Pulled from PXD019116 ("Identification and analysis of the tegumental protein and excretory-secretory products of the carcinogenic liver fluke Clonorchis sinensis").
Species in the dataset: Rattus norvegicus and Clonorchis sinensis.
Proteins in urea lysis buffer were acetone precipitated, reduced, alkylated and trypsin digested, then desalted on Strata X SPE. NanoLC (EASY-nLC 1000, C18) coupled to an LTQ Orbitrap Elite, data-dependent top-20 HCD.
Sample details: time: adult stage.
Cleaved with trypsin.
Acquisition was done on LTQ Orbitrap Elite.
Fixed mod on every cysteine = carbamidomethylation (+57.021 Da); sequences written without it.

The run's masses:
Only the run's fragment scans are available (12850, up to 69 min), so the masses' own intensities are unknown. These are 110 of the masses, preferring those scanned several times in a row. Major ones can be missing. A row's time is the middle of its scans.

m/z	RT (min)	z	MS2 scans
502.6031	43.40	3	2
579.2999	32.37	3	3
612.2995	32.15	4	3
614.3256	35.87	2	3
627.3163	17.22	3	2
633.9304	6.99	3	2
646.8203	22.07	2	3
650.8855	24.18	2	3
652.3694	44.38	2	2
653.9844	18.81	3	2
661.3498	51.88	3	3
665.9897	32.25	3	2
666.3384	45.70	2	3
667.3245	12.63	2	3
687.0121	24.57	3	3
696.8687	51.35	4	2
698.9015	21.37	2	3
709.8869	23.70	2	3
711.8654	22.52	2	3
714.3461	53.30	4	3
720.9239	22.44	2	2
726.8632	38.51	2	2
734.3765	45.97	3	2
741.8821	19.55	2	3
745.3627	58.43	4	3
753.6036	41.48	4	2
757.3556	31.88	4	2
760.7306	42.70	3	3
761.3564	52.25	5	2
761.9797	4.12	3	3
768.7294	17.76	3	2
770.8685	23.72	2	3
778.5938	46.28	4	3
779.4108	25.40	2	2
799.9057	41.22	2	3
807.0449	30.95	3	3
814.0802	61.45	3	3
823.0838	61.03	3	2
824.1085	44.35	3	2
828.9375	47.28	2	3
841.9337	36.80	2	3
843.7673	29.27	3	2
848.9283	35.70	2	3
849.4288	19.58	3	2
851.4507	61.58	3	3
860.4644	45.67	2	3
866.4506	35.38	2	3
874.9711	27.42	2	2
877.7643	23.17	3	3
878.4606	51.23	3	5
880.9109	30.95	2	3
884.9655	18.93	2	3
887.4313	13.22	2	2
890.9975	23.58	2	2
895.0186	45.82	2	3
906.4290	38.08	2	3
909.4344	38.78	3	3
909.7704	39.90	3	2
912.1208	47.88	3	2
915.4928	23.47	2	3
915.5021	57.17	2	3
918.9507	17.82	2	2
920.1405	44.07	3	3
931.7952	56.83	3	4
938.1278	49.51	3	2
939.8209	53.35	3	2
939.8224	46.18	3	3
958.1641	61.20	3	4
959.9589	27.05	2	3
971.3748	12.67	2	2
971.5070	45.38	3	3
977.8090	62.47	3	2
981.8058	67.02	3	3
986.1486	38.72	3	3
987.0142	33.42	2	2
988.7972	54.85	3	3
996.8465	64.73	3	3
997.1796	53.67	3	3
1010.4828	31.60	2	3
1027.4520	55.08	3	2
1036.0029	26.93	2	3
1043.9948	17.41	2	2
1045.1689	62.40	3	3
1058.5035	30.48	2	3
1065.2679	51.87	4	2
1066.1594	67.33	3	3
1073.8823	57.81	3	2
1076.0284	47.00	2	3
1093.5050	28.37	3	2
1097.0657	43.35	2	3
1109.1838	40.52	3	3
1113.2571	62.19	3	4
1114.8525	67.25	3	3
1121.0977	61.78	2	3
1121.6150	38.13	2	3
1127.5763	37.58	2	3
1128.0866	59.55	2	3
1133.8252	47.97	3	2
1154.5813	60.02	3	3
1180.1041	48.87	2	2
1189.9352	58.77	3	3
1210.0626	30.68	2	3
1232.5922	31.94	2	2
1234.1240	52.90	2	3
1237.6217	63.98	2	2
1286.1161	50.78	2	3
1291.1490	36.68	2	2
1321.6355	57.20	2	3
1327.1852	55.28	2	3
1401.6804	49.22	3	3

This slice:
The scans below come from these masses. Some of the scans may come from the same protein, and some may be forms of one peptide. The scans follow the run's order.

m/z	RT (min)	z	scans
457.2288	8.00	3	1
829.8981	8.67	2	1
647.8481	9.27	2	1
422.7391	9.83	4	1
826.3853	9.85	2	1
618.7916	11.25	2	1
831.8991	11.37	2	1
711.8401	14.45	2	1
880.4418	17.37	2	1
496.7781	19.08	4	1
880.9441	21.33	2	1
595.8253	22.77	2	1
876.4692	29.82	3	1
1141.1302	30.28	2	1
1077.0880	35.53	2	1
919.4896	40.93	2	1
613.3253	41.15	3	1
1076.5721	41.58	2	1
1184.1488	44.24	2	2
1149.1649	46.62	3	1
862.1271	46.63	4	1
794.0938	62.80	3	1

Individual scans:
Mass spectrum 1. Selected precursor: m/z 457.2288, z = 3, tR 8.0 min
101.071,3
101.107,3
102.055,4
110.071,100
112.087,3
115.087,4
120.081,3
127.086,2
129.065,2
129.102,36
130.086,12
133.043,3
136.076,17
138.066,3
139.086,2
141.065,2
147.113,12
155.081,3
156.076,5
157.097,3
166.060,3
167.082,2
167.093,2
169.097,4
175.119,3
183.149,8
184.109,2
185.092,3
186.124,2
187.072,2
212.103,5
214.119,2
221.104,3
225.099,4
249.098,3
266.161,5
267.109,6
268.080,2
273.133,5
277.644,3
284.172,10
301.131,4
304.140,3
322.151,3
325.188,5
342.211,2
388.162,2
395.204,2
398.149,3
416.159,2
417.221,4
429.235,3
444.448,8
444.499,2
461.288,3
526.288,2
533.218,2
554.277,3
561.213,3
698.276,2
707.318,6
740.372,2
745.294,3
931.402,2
Best hit: KVNPSHYMEHK (confidence 0.99)
Source protein: Alpha-aminoadipic semialdehyde synthase (CLF_107394, G7YGQ7)
Assigned peaks:
a1	101.11
immonium E	102.06
immonium H	110.07
y1-H2O	129.10
y1-NH3	130.09
immonium Y	136.08
y1	147.11
internal-PS-CO	157.10
internal-PS-H2O	167.08
internal-NP-CO	184.11
internal-PS	185.09
internal-VN-CO	186.12
internal-NP	212.10
internal-VN	214.12
internal-SH	225.10
internal-EH-H2O	249.10
y2-H2O	266.16
internal-EH	267.11
internal-HY-CO	273.13
y2	284.17
internal-HY	301.13
internal-PSH-H2O	304.14
internal-PSH	322.15
b3-NH3	325.19
b3	342.21
internal-SHY	388.16
y3-H2O	395.20
internal-MEH	398.15
b5	526.29
internal-HYME	561.21
y5	707.32
internal-PSHYME	745.29
y7	931.40

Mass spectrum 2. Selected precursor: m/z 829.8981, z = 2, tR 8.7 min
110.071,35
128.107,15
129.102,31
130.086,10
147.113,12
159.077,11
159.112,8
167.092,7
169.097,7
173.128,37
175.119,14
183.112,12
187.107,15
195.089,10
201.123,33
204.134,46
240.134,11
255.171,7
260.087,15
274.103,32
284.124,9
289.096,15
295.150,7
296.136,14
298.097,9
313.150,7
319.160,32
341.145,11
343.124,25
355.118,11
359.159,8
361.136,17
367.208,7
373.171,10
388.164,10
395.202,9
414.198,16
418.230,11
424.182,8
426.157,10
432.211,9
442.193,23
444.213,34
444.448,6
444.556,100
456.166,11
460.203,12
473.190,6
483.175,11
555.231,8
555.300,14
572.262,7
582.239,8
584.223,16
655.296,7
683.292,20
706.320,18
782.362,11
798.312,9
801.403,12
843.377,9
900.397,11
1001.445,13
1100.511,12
Best hit: VTGDSVVTGHCQVN(+0.98)GK (confidence 0.99)
Source protein: Propionyl-CoA carboxylase beta chain, mitochondrial (CSKR_109497, A0A419PGG0)
Assigned peaks:
immonium H	110.07
y1-H2O	129.10
y1-NH3	130.09
y1	147.11
a2	173.13
b2-H2O	183.11
y2-NH3	187.11
b2	201.12
y2	204.13
b3-H2O	240.13
internal-GDS	260.09
internal-TGD	274.10
internal-TGH	296.14
y3	319.16
internal-GHC	355.12
internal-TGDS	361.14
b4	373.17
internal-CQV	388.16
internal-VTGH	395.20
y4	418.23
internal-HCQ	426.16
a5	432.21
b5-H2O	442.19
internal-TGHC	456.17
b5	460.20
internal-GHCQ	483.18
y6	706.32
y7	843.38
y8	900.40
y9	1001.45
y10	1100.51

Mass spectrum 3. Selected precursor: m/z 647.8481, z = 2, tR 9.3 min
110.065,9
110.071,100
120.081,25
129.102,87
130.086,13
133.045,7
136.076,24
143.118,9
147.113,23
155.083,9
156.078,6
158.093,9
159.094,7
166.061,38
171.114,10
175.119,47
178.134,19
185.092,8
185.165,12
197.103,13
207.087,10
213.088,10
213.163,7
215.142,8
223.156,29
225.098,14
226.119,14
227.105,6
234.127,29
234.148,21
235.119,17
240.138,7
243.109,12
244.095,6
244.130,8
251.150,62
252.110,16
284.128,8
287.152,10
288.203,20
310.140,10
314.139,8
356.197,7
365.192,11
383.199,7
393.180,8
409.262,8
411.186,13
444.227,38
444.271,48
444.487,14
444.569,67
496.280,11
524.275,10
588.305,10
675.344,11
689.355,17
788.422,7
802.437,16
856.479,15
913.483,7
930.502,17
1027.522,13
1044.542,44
Best hit: LHNQLTGNELR (confidence 0.99)
Source protein: Alpha-aminoadipic semialdehyde synthase (CLF_107394, G7YGQ7)
Assigned peaks:
immonium H	110.07
y1-NH3	158.09
y1	175.12
a2	223.16
b2	251.15
y2	288.20
b3	365.19
y5	588.31
y6	689.36
y7	802.44
y8-NH3	913.48
y8	930.50
y9-NH3	1027.52
y9	1044.54

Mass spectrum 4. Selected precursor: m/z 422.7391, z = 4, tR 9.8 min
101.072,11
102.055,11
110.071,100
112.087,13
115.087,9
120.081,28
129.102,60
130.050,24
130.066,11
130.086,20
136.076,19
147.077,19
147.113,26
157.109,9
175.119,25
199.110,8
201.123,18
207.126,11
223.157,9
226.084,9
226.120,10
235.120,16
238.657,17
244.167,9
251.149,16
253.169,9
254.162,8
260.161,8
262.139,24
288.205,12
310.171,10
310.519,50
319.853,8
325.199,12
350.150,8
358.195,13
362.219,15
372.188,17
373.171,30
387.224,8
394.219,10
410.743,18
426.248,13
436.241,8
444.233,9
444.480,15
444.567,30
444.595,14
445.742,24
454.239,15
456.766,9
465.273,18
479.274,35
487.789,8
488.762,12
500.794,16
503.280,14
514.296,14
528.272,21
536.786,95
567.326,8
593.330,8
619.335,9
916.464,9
Best hit: RPAELRPHDLLQDK (confidence 0.99)
Source protein: Alpha-aminoadipic semialdehyde synthase (CLF_107394, G7YGQ7)
Assigned peaks:
immonium Q	101.07
immonium E	102.06
immonium H	110.07
immonium R-NH3	112.09
y1-H2O	129.10
y1-NH3	130.09
y1	147.11
internal-PH-CO	207.13
internal-PH	235.12
b2	254.16
y2	262.14
b8+++	319.85
b3	325.20
b9+++	358.20
b6++	362.22
y3-H2O	372.19
y3-NH3	373.17
b7++	410.74
a4	426.25
b4	454.24
b8++	479.27
y4	503.28
b9-NH3++	528.27
b9++	536.79
b5	567.33
b10++	593.33

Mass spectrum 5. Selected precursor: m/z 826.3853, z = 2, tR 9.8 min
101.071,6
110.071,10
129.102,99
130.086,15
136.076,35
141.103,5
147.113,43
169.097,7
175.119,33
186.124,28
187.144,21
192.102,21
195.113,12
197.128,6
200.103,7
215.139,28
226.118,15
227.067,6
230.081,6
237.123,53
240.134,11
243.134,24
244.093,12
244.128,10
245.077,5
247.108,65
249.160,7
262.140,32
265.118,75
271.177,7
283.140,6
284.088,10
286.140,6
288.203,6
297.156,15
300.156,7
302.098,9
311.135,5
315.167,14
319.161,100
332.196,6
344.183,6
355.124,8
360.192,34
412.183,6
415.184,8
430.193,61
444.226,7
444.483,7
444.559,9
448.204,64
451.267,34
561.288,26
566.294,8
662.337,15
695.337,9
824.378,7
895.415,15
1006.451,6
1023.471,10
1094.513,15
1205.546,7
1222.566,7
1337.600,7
Best hit: GKEDQAQAEEDYIR (confidence 0.99)
Source protein: Propionyl-CoA carboxylase beta chain, mitochondrial (CSKR_109497, A0A419PGG0)
Assigned peaks:
immonium Q	101.07
immonium Y	136.08
b2-NH3	169.10
y1	175.12
b2	186.12
y2-NH3	271.18
y2	288.20
b3-H2O	297.16
b3	315.17
b4-H2O	412.18
b4	430.19
y3	451.27
y4	566.29
y5	695.34
y6	824.38
y7	895.42
y8-NH3	1006.45
y8	1023.47
y9	1094.51
y10-NH3	1205.55
y10	1222.57
y11	1337.60

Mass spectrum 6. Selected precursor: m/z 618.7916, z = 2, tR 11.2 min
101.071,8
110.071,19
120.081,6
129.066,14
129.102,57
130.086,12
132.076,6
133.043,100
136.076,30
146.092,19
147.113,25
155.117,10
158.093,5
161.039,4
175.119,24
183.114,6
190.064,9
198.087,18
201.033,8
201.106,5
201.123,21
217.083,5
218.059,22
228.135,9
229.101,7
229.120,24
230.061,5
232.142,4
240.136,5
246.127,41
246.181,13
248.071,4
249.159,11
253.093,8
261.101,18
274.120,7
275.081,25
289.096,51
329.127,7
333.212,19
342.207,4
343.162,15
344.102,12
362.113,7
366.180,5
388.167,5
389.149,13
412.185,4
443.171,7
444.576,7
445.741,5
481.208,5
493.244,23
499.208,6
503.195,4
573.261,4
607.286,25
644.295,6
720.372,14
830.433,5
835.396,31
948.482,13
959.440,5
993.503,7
Best hit: AGCLDINCSVK (confidence 0.99)
Source protein: Propionyl-CoA carboxylase beta chain, mitochondrial (CSKR_109497, A0A419PGG0)
Assigned peaks:
a2	101.07
b2	129.07
y1-H2O	129.10
y1-NH3	130.09
immonium C(cam)	133.04
y1	147.11
y2	246.18
a3	261.10
b3	289.10
y3	333.21
internal-DIN	343.16
internal-NCS-H2O	344.10
internal-NCS	362.11
internal-INC	388.17
internal-CLD	389.15
y4	493.24
internal-DINC	503.20
y5	607.29
y6	720.37
y7	835.40
y8	948.48

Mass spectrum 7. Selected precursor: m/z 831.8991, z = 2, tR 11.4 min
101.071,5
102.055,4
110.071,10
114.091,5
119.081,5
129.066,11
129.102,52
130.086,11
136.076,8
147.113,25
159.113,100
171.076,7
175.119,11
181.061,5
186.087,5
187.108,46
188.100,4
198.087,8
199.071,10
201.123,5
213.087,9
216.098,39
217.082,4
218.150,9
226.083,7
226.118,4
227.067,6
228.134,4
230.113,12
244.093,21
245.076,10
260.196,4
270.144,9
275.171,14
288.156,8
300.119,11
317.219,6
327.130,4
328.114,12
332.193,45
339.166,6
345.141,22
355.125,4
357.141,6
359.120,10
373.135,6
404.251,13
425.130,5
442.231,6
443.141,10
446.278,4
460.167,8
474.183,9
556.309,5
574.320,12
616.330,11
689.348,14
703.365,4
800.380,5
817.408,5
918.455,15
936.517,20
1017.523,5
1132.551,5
Best hit: SVTNEDVTQDELGGAK (confidence 0.99)
Source protein: Propionyl-CoA carboxylase beta chain, mitochondrial (CSKR_109497, A0A419PGG0)
Assigned peaks:
immonium Q	101.07
immonium E	102.06
internal-GA	129.07
y1-H2O	129.10
y1-NH3	130.09
y1	147.11
a2	159.11
internal-GGA	186.09
b2	187.11
internal-TN-H2O	198.09
y2-NH3	201.12
internal-TN	216.10
internal-ED-CO	217.08
y2	218.15
internal-NE-H2O	226.08
internal-ED-H2O	227.07
internal-LGG	228.13
internal-TQ	230.11
internal-NE	244.09
internal-ED	245.08
b3-H2O	270.14
y3	275.17
b3	288.16
internal-TNE-H2O	327.13
y4	332.19
internal-TNE	345.14
internal-QDE-H2O	355.13
internal-NED	359.12
internal-QDE	373.14
internal-TNED	460.17
internal-TQDE	474.18
y6-H2O	556.31
y6	574.32
y7	689.35
y8-NH3	800.38
y8	817.41
y9	918.46
y10	1017.52
y11	1132.55

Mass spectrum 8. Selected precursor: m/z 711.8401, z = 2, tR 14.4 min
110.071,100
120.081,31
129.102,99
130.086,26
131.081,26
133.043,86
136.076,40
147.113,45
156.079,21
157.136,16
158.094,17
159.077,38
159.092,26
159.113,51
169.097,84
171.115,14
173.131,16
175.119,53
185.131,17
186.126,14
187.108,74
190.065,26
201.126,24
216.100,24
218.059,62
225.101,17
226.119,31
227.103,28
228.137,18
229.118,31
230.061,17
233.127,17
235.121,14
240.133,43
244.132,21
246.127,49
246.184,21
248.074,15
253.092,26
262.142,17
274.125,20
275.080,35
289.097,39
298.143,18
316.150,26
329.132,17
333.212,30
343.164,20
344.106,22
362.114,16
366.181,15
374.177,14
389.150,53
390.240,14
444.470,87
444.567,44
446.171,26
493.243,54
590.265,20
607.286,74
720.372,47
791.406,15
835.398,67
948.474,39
Against scan 6, the neutral mass is about 186.10 Da heavier. Recurring here: that scan's y1, y2, y3, y4, y5, y6, y7 and y8.
Best hit: VSAGCLDINCSVK (confidence 0.99)
Source protein: Propionyl-CoA carboxylase beta chain, mitochondrial (CSKR_109497, A0A419PGG0)
Assigned peaks:
y1-H2O	129.10
y1-NH3	130.09
immonium C(cam)	133.04
y1	147.11
a2	159.11
b2-H2O	169.10
b2	187.11
internal-SAG	216.10
b3-H2O	240.13
y2	246.18
internal-AGC	289.10
y3	333.21
internal-DIN	343.16
internal-NCS	362.11
internal-CLD	389.15
internal-GCLD	446.17
y4	493.24
y5-NH3	590.27
y5	607.29
y6	720.37
y7	835.40
y8	948.47

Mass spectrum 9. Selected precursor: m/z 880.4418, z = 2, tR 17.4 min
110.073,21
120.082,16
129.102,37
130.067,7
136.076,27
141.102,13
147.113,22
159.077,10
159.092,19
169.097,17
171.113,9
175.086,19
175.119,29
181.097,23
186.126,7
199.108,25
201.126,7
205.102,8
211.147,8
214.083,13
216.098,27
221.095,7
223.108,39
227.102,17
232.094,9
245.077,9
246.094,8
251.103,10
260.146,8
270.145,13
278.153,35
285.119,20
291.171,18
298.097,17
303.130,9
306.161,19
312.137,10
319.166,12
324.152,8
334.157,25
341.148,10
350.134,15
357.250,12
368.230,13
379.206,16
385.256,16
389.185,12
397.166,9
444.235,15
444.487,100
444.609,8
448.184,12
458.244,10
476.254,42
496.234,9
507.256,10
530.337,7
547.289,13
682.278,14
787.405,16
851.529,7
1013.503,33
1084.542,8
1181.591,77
Best hit: SYTGGLPAPENSSNPLR (confidence 0.90)
Source protein: Alpha-aminoadipic semialdehyde synthase (CLF_107394, G7YGQ7)
Assigned peaks:
immonium Y	136.08
y1	175.12
internal-TGG	216.10
a2	223.11
b2	251.10
internal-PEN	341.15
y3-NH3	368.23
y3	385.26
b5-H2O	448.18
y9++	507.26
y7	787.41
y9	1013.50
y10	1084.54
y11	1181.59

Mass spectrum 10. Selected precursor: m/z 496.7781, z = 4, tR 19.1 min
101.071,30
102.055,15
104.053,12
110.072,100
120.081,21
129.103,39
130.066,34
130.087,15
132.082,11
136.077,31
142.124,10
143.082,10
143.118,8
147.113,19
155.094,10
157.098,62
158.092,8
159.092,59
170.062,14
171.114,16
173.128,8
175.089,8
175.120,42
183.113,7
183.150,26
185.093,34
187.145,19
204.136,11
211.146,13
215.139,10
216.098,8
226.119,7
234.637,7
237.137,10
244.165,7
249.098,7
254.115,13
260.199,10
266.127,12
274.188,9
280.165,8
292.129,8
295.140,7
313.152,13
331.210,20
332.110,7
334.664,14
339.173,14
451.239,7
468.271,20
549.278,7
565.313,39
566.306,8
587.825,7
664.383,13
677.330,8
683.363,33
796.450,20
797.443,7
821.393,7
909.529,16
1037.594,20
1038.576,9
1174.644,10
Best hit: SPLTPSQVHQLISQHGVR (confidence 0.99)
Source protein: Alpha-aminoadipic semialdehyde synthase (CLF_107394, G7YGQ7)
Assigned peaks:
immonium Q	101.07
immonium H	110.07
a2	157.10
y1-NH3	158.09
y1	175.12
b2	185.09
y4++	234.64
y2	274.19
b3-H2O	280.17
internal-PSQ-H2O	295.14
internal-PSQ	313.15
y3	331.21
y4-NH3	451.24
y4	468.27
internal-PSQVH	549.28
y10++	587.83
y6	683.36
y7	796.45
y8	909.53
y9	1037.59
y10	1174.64

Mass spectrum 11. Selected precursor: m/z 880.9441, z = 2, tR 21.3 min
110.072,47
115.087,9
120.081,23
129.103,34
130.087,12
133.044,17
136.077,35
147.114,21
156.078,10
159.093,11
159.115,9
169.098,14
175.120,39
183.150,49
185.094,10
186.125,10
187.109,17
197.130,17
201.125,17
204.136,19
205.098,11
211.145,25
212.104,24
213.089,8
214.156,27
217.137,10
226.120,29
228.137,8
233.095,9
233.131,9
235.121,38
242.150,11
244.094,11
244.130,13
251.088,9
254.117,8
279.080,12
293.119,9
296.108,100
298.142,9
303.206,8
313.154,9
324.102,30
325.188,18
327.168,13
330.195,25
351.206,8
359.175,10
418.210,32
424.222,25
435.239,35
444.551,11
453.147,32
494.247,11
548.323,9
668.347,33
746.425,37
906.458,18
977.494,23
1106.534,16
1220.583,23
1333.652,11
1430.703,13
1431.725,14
Best hit: VSGSPLNEACPTLPYR (confidence 0.99)
Source protein: Alpha-aminoadipic semialdehyde synthase (CLF_107394, G7YGQ7)
Assigned peaks:
immonium C(cam)	133.04
immonium Y	136.08
a2	159.12
b2-H2O	169.10
y1	175.12
b2	187.11
b3-H2O	226.12
b3	244.13
b4-H2O	313.15
internal-PLN	325.19
y3-NH3	418.21
y3	435.24
y4	548.32
y6	746.43
y7	906.46
y8	977.49
y9	1106.53
y10	1220.58
y11	1333.65
y12	1430.70

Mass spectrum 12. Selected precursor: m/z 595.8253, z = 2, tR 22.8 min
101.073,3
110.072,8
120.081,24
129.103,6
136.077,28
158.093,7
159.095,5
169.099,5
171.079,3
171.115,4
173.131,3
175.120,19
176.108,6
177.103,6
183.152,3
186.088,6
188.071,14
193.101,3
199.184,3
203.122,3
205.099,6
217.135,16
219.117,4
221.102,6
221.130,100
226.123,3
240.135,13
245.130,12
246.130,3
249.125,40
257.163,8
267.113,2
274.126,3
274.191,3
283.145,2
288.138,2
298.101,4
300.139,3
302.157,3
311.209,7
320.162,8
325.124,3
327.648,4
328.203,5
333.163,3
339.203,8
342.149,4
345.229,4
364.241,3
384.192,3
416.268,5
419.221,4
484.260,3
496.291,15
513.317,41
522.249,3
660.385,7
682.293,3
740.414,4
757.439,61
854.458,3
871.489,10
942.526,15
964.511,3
Best hit: TFANPFPAAVR (confidence 0.99)
Source protein: Propionyl-CoA carboxylase beta chain, mitochondrial (CSKR_109497, A0A419PGG0)
Assigned peaks:
immonium F	120.08
y1-NH3	158.09
internal-PA	169.10
internal-AV	171.12
y1	175.12
internal-AN	186.09
internal-PF-CO	217.14
a2	221.13
internal-PAA	240.14
internal-PF	245.13
b2	249.13
y5++	257.16
y2	274.19
internal-ANP	283.15
b3-H2O	302.16
b3	320.16
y3-NH3	328.20
internal-PAAV	339.20
y3	345.23
y4	416.27
internal-PFPAA	484.26
y5-NH3	496.29
y5	513.32
y6	660.39
y7-NH3	740.41
y7	757.44
y8-NH3	854.46
y8	871.49
y9	942.53

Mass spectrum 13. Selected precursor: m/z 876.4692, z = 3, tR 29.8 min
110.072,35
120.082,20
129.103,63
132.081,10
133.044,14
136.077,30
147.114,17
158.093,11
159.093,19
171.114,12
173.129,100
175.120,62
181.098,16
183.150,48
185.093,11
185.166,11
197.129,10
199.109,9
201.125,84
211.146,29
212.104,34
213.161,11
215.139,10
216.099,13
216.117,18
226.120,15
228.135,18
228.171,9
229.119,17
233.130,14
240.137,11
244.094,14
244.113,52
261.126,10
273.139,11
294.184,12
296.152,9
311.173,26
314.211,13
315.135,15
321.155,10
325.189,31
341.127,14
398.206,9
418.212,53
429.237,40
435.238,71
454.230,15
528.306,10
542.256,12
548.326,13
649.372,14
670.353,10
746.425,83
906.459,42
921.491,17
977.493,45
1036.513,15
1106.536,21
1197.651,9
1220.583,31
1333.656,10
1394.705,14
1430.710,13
Compared with scan 11, this peptide measures about 866.51 Da heavier. Shared peaks include scan 11's y4, y6, y7, y8, y9, y10, y11 and y12.
Best hit: SLIDVKPNVSGSPLNEACPTLPYR (confidence 0.99)
Source protein: Alpha-aminoadipic semialdehyde synthase (CLF_107394, G7YGQ7)
Assigned peaks:
immonium C(cam)	133.04
immonium Y	136.08
y1-NH3	158.09
internal-PT-CO	171.11
a2	173.13
y1	175.12
internal-PT-H2O	181.10
internal-PL-CO	183.15
internal-SP	185.09
internal-TL-H2O	197.13
internal-PT	199.11
b2	201.13
internal-PL	211.15
internal-PN	212.10
internal-TL	215.14
internal-NE-CO	216.10
internal-LN	228.14
internal-VK	228.17
internal-ID	229.12
internal-PY-CO	233.13
internal-NE	244.09
internal-PY	261.13
internal-PNV	311.17
b3	314.21
internal-NEA	315.14
y2-NH3	321.16
y5++	325.19
internal-PNVS	398.21
y3-NH3	418.21
b4	429.24
y3	435.24
internal-PLNE	454.23
b5	528.31
internal-PNVSGS	542.26
y4	548.33
y5	649.37
y6	746.43
y7	906.46
y8	977.49
y9	1106.54
b12	1197.65
y10	1220.58
y11	1333.66
y12	1430.71

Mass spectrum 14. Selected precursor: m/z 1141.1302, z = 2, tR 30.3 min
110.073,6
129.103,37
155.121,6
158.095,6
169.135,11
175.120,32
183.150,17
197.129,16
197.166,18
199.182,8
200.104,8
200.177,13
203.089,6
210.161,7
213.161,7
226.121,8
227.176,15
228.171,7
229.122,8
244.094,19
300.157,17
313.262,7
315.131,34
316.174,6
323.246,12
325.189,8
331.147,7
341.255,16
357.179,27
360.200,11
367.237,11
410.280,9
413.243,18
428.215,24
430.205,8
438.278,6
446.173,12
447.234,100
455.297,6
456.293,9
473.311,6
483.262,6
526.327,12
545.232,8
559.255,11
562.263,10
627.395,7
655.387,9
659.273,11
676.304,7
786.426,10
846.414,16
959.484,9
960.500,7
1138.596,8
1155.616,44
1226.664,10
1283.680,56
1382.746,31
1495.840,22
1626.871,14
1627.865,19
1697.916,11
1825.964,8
Best hit: KVLDQAMLVGAPVIGLNDSGGAR (confidence 0.99)
Source protein: Propionyl-CoA carboxylase beta chain, mitochondrial (CSKR_109497, A0A419PGG0)
Assigned peaks:
y1-NH3	158.10
internal-PV-CO	169.14
y1	175.12
internal-PV	197.13
internal-QA	200.10
a2	200.18
b2-H2O	210.16
internal-VL	213.16
internal-GAP	226.12
b2	228.17
internal-DQ	244.09
a3	313.26
internal-DQA	315.13
b3-H2O	323.25
internal-VGAP	325.19
internal-QAM	331.15
b3	341.26
internal-LDQ	357.18
y4	360.20
internal-PVIG	367.24
internal-LDQA	428.22
y5-NH3	430.21
b4-H2O	438.28
internal-DQAM	446.17
y5	447.23
b4	456.29
y6-NH3	545.23
y6	562.26
b6	655.39
y7-NH3	659.27
y7	676.30
b7	786.43
y9	846.41
y10	959.48
y12-NH3	1138.60
y12	1155.62
y13	1226.66
y14	1283.68
y15	1382.75
y16	1495.84
y17	1626.87
y17 13C	1627.87
y18	1697.92
y19	1825.96

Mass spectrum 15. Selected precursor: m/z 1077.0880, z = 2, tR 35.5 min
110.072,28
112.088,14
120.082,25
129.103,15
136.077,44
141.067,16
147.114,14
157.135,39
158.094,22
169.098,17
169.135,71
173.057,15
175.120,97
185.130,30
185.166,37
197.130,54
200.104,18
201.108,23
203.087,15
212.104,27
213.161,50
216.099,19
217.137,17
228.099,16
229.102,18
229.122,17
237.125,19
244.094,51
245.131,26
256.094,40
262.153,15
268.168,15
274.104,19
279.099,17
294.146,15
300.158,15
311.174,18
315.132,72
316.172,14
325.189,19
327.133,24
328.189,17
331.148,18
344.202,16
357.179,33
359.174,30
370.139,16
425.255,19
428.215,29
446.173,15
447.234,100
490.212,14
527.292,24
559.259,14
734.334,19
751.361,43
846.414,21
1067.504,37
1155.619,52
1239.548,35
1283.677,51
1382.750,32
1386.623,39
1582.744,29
Compared with scan 14, the neutral mass is about 128.08 Da lighter. The peaks in common include that scan's y1, y5, y9, y12, y14 and y15. Moved by the same mass: that scan's b6 to 527.29 (b5 here).
Best hit: VLDQAMLVGAPVIGLNDSGGAR (confidence 0.90)
Source protein: Propionyl-CoA carboxylase beta chain, mitochondrial (CSKR_109497, A0A419PGG0)
Assigned peaks:
immonium R-NH3	112.09
y1-NH3	158.09
y1	175.12
a2	185.17
b2	213.16
internal-APV	268.17
internal-DQA	315.13
internal-AML	316.17
internal-VGAP	325.19
b3	328.19
internal-QAM	331.15
internal-MLV	344.20
internal-LDQA	428.22
internal-DQAM	446.17
y5	447.23
b5	527.29
y9	846.41
y12	1155.62
y14	1283.68
y15	1382.75
Likely interfering peptide: ALDGTNPVFGDTTNPFNMSR (2+, m/z 1077.51): b2 185.13, y2 262.15, b3 300.16, b4 357.18, y6 751.36, y9 1067.50, y11 1239.55, y12 1386.62, y14 1582.74

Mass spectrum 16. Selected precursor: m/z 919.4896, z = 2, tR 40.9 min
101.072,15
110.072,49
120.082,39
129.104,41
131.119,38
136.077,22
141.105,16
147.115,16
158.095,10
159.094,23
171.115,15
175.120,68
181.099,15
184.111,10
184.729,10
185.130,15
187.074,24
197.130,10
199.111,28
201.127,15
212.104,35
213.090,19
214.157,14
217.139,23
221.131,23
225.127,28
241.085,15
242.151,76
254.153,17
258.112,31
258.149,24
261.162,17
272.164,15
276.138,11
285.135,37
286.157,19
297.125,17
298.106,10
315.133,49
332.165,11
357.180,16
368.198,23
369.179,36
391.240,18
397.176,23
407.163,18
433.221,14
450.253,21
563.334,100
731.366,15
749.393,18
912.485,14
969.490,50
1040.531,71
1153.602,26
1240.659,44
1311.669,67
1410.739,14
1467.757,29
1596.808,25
Best hit: IQEGVASLAGYADIFQR (confidence 0.99)
Source protein: Propionyl-CoA carboxylase beta chain, mitochondrial (CSKR_109497, A0A419PGG0)
Assigned peaks:
immonium Q	101.07
immonium F	120.08
immonium Y	136.08
y1-NH3	158.10
internal-VA	171.12
y1	175.12
internal-LA	185.13
internal-EG	187.07
a2	214.16
b2-NH3	225.13
b2	242.15
internal-ASL-H2O	254.15
internal-VAS	258.15
internal-IF	261.16
internal-ASL	272.16
internal-FQ	276.14
internal-QEG	315.13
internal-EGVA	357.18
y3-NH3	433.22
y3	450.25
y4	563.33
y6	749.39
y8	969.49
y9	1040.53
y10	1153.60
y12	1311.67
y13	1410.74
y14	1467.76
y15	1596.81

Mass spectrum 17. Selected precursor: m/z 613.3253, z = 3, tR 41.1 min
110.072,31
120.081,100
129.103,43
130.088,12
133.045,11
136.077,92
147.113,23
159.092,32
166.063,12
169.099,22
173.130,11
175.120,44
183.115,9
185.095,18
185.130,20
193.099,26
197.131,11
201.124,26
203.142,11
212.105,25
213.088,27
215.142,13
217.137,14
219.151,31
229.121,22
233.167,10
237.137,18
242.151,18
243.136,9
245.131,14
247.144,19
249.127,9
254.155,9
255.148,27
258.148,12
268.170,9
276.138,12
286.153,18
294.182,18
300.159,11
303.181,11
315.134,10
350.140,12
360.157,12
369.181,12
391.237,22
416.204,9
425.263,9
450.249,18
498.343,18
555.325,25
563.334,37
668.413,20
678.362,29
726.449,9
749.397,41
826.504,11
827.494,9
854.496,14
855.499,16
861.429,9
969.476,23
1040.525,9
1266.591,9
The same neutral mass as scan 16, in a different charge state and at about the same time. The peaks in common include scan 16's b2, y1, y3, y4, y6, y8 and y9.
Best hit: IQEGVASLAGYADIFQR (confidence 0.99)
Source protein: Propionyl-CoA carboxylase beta chain, mitochondrial (CSKR_109497, A0A419PGG0)
Assigned peaks:
immonium F	120.08
immonium Y	136.08
y1	175.12
b2	242.15
internal-VAS	258.15
y2-NH3	286.15
internal-ADI	300.16
y2	303.18
internal-QEG	315.13
internal-YAD	350.14
y3	450.25
y4	563.33
y5	678.36
y6	749.40
y8	969.48
y9	1040.53

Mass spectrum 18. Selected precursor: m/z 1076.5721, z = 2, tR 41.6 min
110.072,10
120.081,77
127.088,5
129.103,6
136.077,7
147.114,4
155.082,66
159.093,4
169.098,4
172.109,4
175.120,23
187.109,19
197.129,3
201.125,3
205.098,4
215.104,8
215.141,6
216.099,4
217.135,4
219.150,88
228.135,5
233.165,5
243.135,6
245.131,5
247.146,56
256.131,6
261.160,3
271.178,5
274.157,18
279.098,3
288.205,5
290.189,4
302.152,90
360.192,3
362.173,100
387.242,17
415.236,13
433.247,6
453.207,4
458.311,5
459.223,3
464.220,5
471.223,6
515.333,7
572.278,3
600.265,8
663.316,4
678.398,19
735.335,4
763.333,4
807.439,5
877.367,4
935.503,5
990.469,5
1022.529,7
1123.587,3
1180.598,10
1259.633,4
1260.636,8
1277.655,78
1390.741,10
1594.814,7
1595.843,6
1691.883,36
Best hit: FVDVPGFLPGTSQEYGGIIR (confidence 0.99)
Source protein: Propionyl-CoA carboxylase beta chain, mitochondrial (CSKR_109497, A0A419PGG0)
Assigned peaks:
immonium F	120.08
internal-PG-CO	127.09
immonium Y	136.08
internal-PG	155.08
y1	175.12
internal-VD-CO	187.11
internal-VP	197.13
internal-GF	205.10
internal-VD	215.10
internal-SQ	216.10
a2	219.15
internal-GGI	228.14
internal-FL-CO	233.17
b2	247.15
internal-PGT	256.13
internal-FL	261.16
y2-NH3	271.18
y2	288.21
internal-PGF	302.15
b3	362.17
internal-PGFL	415.24
y4	458.31
internal-PGTSQ	471.22
y5	515.33
internal-PGTSQE	600.27
y6	678.40
y7	807.44
y8	935.50
y9	1022.53
y10	1123.59
y11	1180.60
y12-NH3	1260.64
y12	1277.66
y13	1390.74
y16	1691.88

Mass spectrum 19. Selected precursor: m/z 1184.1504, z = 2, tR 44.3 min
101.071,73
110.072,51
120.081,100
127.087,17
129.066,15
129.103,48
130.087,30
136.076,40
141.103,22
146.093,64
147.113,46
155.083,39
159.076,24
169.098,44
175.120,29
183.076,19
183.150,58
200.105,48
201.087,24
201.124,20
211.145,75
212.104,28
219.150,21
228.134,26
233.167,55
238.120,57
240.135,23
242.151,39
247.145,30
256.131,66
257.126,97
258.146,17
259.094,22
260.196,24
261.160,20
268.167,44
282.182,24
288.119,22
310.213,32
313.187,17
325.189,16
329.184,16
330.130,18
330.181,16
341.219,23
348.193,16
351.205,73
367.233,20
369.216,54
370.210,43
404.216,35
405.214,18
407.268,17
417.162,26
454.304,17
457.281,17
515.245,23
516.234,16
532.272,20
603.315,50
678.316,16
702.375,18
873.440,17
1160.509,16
Best hit: LPASIGPLVFVIN(+0.98)GDGNVAQGAEK (confidence 0.75); LPASIGPLVFVINGDGNVAQGAEK isolated at M+1 (confidence 0.15)
Deamidation and a 13C precursor both add about 1 Da.
Source protein: Alpha-aminoadipic semialdehyde synthase (CLF_107394, G7YGQ7)
Assigned peaks (best match):
immonium Q	101.07
immonium F	120.08
y1-H2O	129.10
y1-NH3	130.09
y1	147.11
a2	183.15
b2	211.15
internal-PAS-H2O	238.12
internal-PAS	256.13
internal-AQG	257.13
y2-H2O	258.15
internal-IGP	268.17
b3	282.18
internal-PLV	310.21
y3-H2O	329.18
a4	341.22
b4-H2O	351.21
internal-GPLV	367.23
b4	369.22
y4	404.22
internal-PLVF	457.28
y5-NH3	515.25
y5	532.27
y6	603.32
y14-NH3++	678.32
y7	702.38
y9	873.44
y12	1160.51

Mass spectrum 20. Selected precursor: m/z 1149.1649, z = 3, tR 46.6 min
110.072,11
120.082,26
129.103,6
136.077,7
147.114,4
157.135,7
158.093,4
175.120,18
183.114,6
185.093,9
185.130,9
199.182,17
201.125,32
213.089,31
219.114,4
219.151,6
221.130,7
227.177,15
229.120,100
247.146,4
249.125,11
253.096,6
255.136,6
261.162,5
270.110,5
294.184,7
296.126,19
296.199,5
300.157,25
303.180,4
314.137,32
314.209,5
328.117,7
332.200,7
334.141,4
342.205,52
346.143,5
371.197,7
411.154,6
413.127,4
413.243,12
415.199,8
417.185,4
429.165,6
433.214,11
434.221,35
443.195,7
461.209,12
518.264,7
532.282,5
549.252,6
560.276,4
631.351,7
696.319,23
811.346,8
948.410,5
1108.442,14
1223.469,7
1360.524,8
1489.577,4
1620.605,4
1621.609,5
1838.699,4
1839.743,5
Best hit: IDLLADPDTFVEYDAFMEHDCHDFDMQR (confidence 0.99)
Source protein: Propionyl-CoA carboxylase beta chain, mitochondrial (CSKR_109497, A0A419PGG0)
Assigned peaks:
immonium H	110.07
immonium F	120.08
immonium Y	136.08
internal-LA-CO	157.14
y1-NH3	158.09
y1	175.12
internal-DP-CO	185.09
internal-LA	185.13
internal-LL-CO	199.18
a2	201.13
internal-DP	213.09
internal-AF	219.11
internal-FV-CO	219.15
internal-TF-CO	221.13
internal-LL	227.18
b2	229.12
internal-FV	247.15
internal-TF	249.13
internal-HD	253.10
internal-PDT-H2O	296.13
internal-LAD	300.16
y2	303.18
internal-PDT	314.14
a3	314.21
internal-DPD	328.12
internal-DAF	334.14
b3	342.21
internal-HDC	413.13
internal-DLLA	413.24
internal-DPDT	429.17
y3	434.22
internal-PDTF	461.21
y4	549.25
internal-PDTFV	560.28
y5	696.32
y6	811.35
y7	948.41
y8	1108.44
y9	1223.47
y10	1360.52
y11	1489.58
y12	1620.61
y12 13C	1621.61

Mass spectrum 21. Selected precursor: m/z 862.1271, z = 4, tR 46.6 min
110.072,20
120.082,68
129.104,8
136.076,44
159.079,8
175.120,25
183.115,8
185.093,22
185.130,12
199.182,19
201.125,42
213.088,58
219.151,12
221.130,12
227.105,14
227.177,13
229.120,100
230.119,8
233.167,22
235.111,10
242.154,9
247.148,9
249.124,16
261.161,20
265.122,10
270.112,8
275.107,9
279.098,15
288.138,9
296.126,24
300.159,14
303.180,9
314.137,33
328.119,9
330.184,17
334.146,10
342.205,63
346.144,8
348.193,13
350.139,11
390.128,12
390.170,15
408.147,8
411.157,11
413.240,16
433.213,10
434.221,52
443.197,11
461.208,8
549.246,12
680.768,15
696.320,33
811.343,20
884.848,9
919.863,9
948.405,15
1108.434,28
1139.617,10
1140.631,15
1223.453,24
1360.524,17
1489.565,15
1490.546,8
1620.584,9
The same neutral mass as scan 20, at another charge and at about the same time. Recurring here: that scan's y4, y5, y6, y7, y8, y9, y10 and y11.
Best hit: IDLLADPDTFVEYDAFMEHDCHDFDMQR (confidence 0.99)
Source protein: Propionyl-CoA carboxylase beta chain, mitochondrial (CSKR_109497, A0A419PGG0)
Assigned peaks:
immonium H	110.07
immonium F	120.08
immonium Y	136.08
y1	175.12
internal-DP-CO	185.09
internal-LA	185.13
internal-LL-CO	199.18
a2	201.13
internal-DP	213.09
internal-TF-CO	221.13
internal-LL	227.18
b2	229.12
internal-TF	249.12
internal-YD	279.10
internal-PDT-H2O	296.13
internal-LAD	300.16
y2	303.18
internal-PDT	314.14
internal-TFV-H2O	330.18
b3	342.21
internal-TFV	348.19
internal-YDA	350.14
internal-DLLA	413.24
y3	434.22
internal-PDTF	461.21
y4	549.25
y10++	680.77
y5	696.32
y6	811.34
y14++	919.86
y7	948.41
y8	1108.43
y9	1223.45
y10	1360.52
y11	1489.57

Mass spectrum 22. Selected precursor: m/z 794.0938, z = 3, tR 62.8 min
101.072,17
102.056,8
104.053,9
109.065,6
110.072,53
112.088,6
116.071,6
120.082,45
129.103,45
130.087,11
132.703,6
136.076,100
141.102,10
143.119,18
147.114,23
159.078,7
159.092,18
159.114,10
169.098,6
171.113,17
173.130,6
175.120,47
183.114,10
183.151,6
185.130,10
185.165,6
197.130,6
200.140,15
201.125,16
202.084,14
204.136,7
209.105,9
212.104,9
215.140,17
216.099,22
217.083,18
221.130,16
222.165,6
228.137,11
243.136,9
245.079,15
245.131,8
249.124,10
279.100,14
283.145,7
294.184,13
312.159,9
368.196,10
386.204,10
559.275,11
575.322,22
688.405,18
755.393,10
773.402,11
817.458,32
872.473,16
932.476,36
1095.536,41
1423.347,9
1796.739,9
Best hit: DKSVELTVVSNIYDELSELAR (confidence 0.90)
Source protein: Alpha-aminoadipic semialdehyde synthase (CLF_107394, G7YGQ7)
Assigned peaks:
immonium E	102.06
immonium R-NH3	112.09
immonium Y	136.08
y1	175.12
b5	559.28
y5	575.32
y6	688.41
b7-H2O	755.39
b7	773.40
b8	872.47
y8	932.48
y9	1095.54

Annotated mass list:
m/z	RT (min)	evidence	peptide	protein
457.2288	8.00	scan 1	KVNPSHYMEHK	Alpha-aminoadipic semialdehyde synthase (G7YGQ7)
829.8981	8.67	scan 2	VTGDSVVTGHCQVN(+0.98)GK	Propionyl-CoA carboxylase beta chain, mitochondrial (A0A419PGG0)
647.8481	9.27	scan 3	LHNQLTGNELR	Alpha-aminoadipic semialdehyde synthase (G7YGQ7)
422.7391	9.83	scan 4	RPAELRPHDLLQDK	Alpha-aminoadipic semialdehyde synthase (G7YGQ7)
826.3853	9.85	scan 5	GKEDQAQAEEDYIR	Propionyl-CoA carboxylase beta chain, mitochondrial (A0A419PGG0)
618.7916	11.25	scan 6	AGCLDINCSVK	Propionyl-CoA carboxylase beta chain, mitochondrial (A0A419PGG0)
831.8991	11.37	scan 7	SVTNEDVTQDELGGAK	Propionyl-CoA carboxylase beta chain, mitochondrial (A0A419PGG0)
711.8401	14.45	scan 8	VSAGCLDINCSVK	Propionyl-CoA carboxylase beta chain, mitochondrial (A0A419PGG0)
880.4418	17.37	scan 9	SYTGGLPAPENSSNPLR	Alpha-aminoadipic semialdehyde synthase (G7YGQ7)
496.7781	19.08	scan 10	SPLTPSQVHQLISQHGVR	Alpha-aminoadipic semialdehyde synthase (G7YGQ7)
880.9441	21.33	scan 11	VSGSPLNEACPTLPYR	Alpha-aminoadipic semialdehyde synthase (G7YGQ7)
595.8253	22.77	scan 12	TFANPFPAAVR	Propionyl-CoA carboxylase beta chain, mitochondrial (A0A419PGG0)
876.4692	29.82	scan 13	SLIDVKPNVSGSPLNEACPTLPYR	Alpha-aminoadipic semialdehyde synthase (G7YGQ7)
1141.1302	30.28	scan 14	KVLDQAMLVGAPVIGLNDSGGAR	Propionyl-CoA carboxylase beta chain, mitochondrial (A0A419PGG0)
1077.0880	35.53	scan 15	VLDQAMLVGAPVIGLNDSGGAR	Propionyl-CoA carboxylase beta chain, mitochondrial (A0A419PGG0)
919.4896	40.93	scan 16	IQEGVASLAGYADIFQR	Propionyl-CoA carboxylase beta chain, mitochondrial (A0A419PGG0)
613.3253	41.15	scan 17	IQEGVASLAGYADIFQR	Propionyl-CoA carboxylase beta chain, mitochondrial (A0A419PGG0)
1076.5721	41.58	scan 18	FVDVPGFLPGTSQEYGGIIR	Propionyl-CoA carboxylase beta chain, mitochondrial (A0A419PGG0)
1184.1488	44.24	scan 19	LPASIGPLVFVIN(+0.98)GDGNVAQGAEK (uncertain)	Alpha-aminoadipic semialdehyde synthase (G7YGQ7)
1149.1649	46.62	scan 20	IDLLADPDTFVEYDAFMEHDCHDFDMQR	Propionyl-CoA carboxylase beta chain, mitochondrial (A0A419PGG0)
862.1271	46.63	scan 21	IDLLADPDTFVEYDAFMEHDCHDFDMQR	Propionyl-CoA carboxylase beta chain, mitochondrial (A0A419PGG0)
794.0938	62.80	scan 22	DKSVELTVVSNIYDELSELAR	Alpha-aminoadipic semialdehyde synthase (G7YGQ7)

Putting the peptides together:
- Scans 1, 3, 4, 9, 10, 11, 13, 19 and 22: 9 peptides of Alpha-aminoadipic semialdehyde synthase (CLF_107394, G7YGQ7). These scans cover residues 51-68, 106-119, 225-248, 279-289, 342-365, 517-537, 647-663 and 786-796 of its 947 residues.
- Scans 2, 5, 6, 7, 8, 12, 14, 15, 16, 17, 18, 20 and 21: 11 peptides of Propionyl-CoA carboxylase beta chain, mitochondrial (CSKR_109497, A0A419PGG0). These scans cover residues 106-133, 136-151, 177-216, 267-282, 396-408, 426-445 and 510-534 of its 574 residues.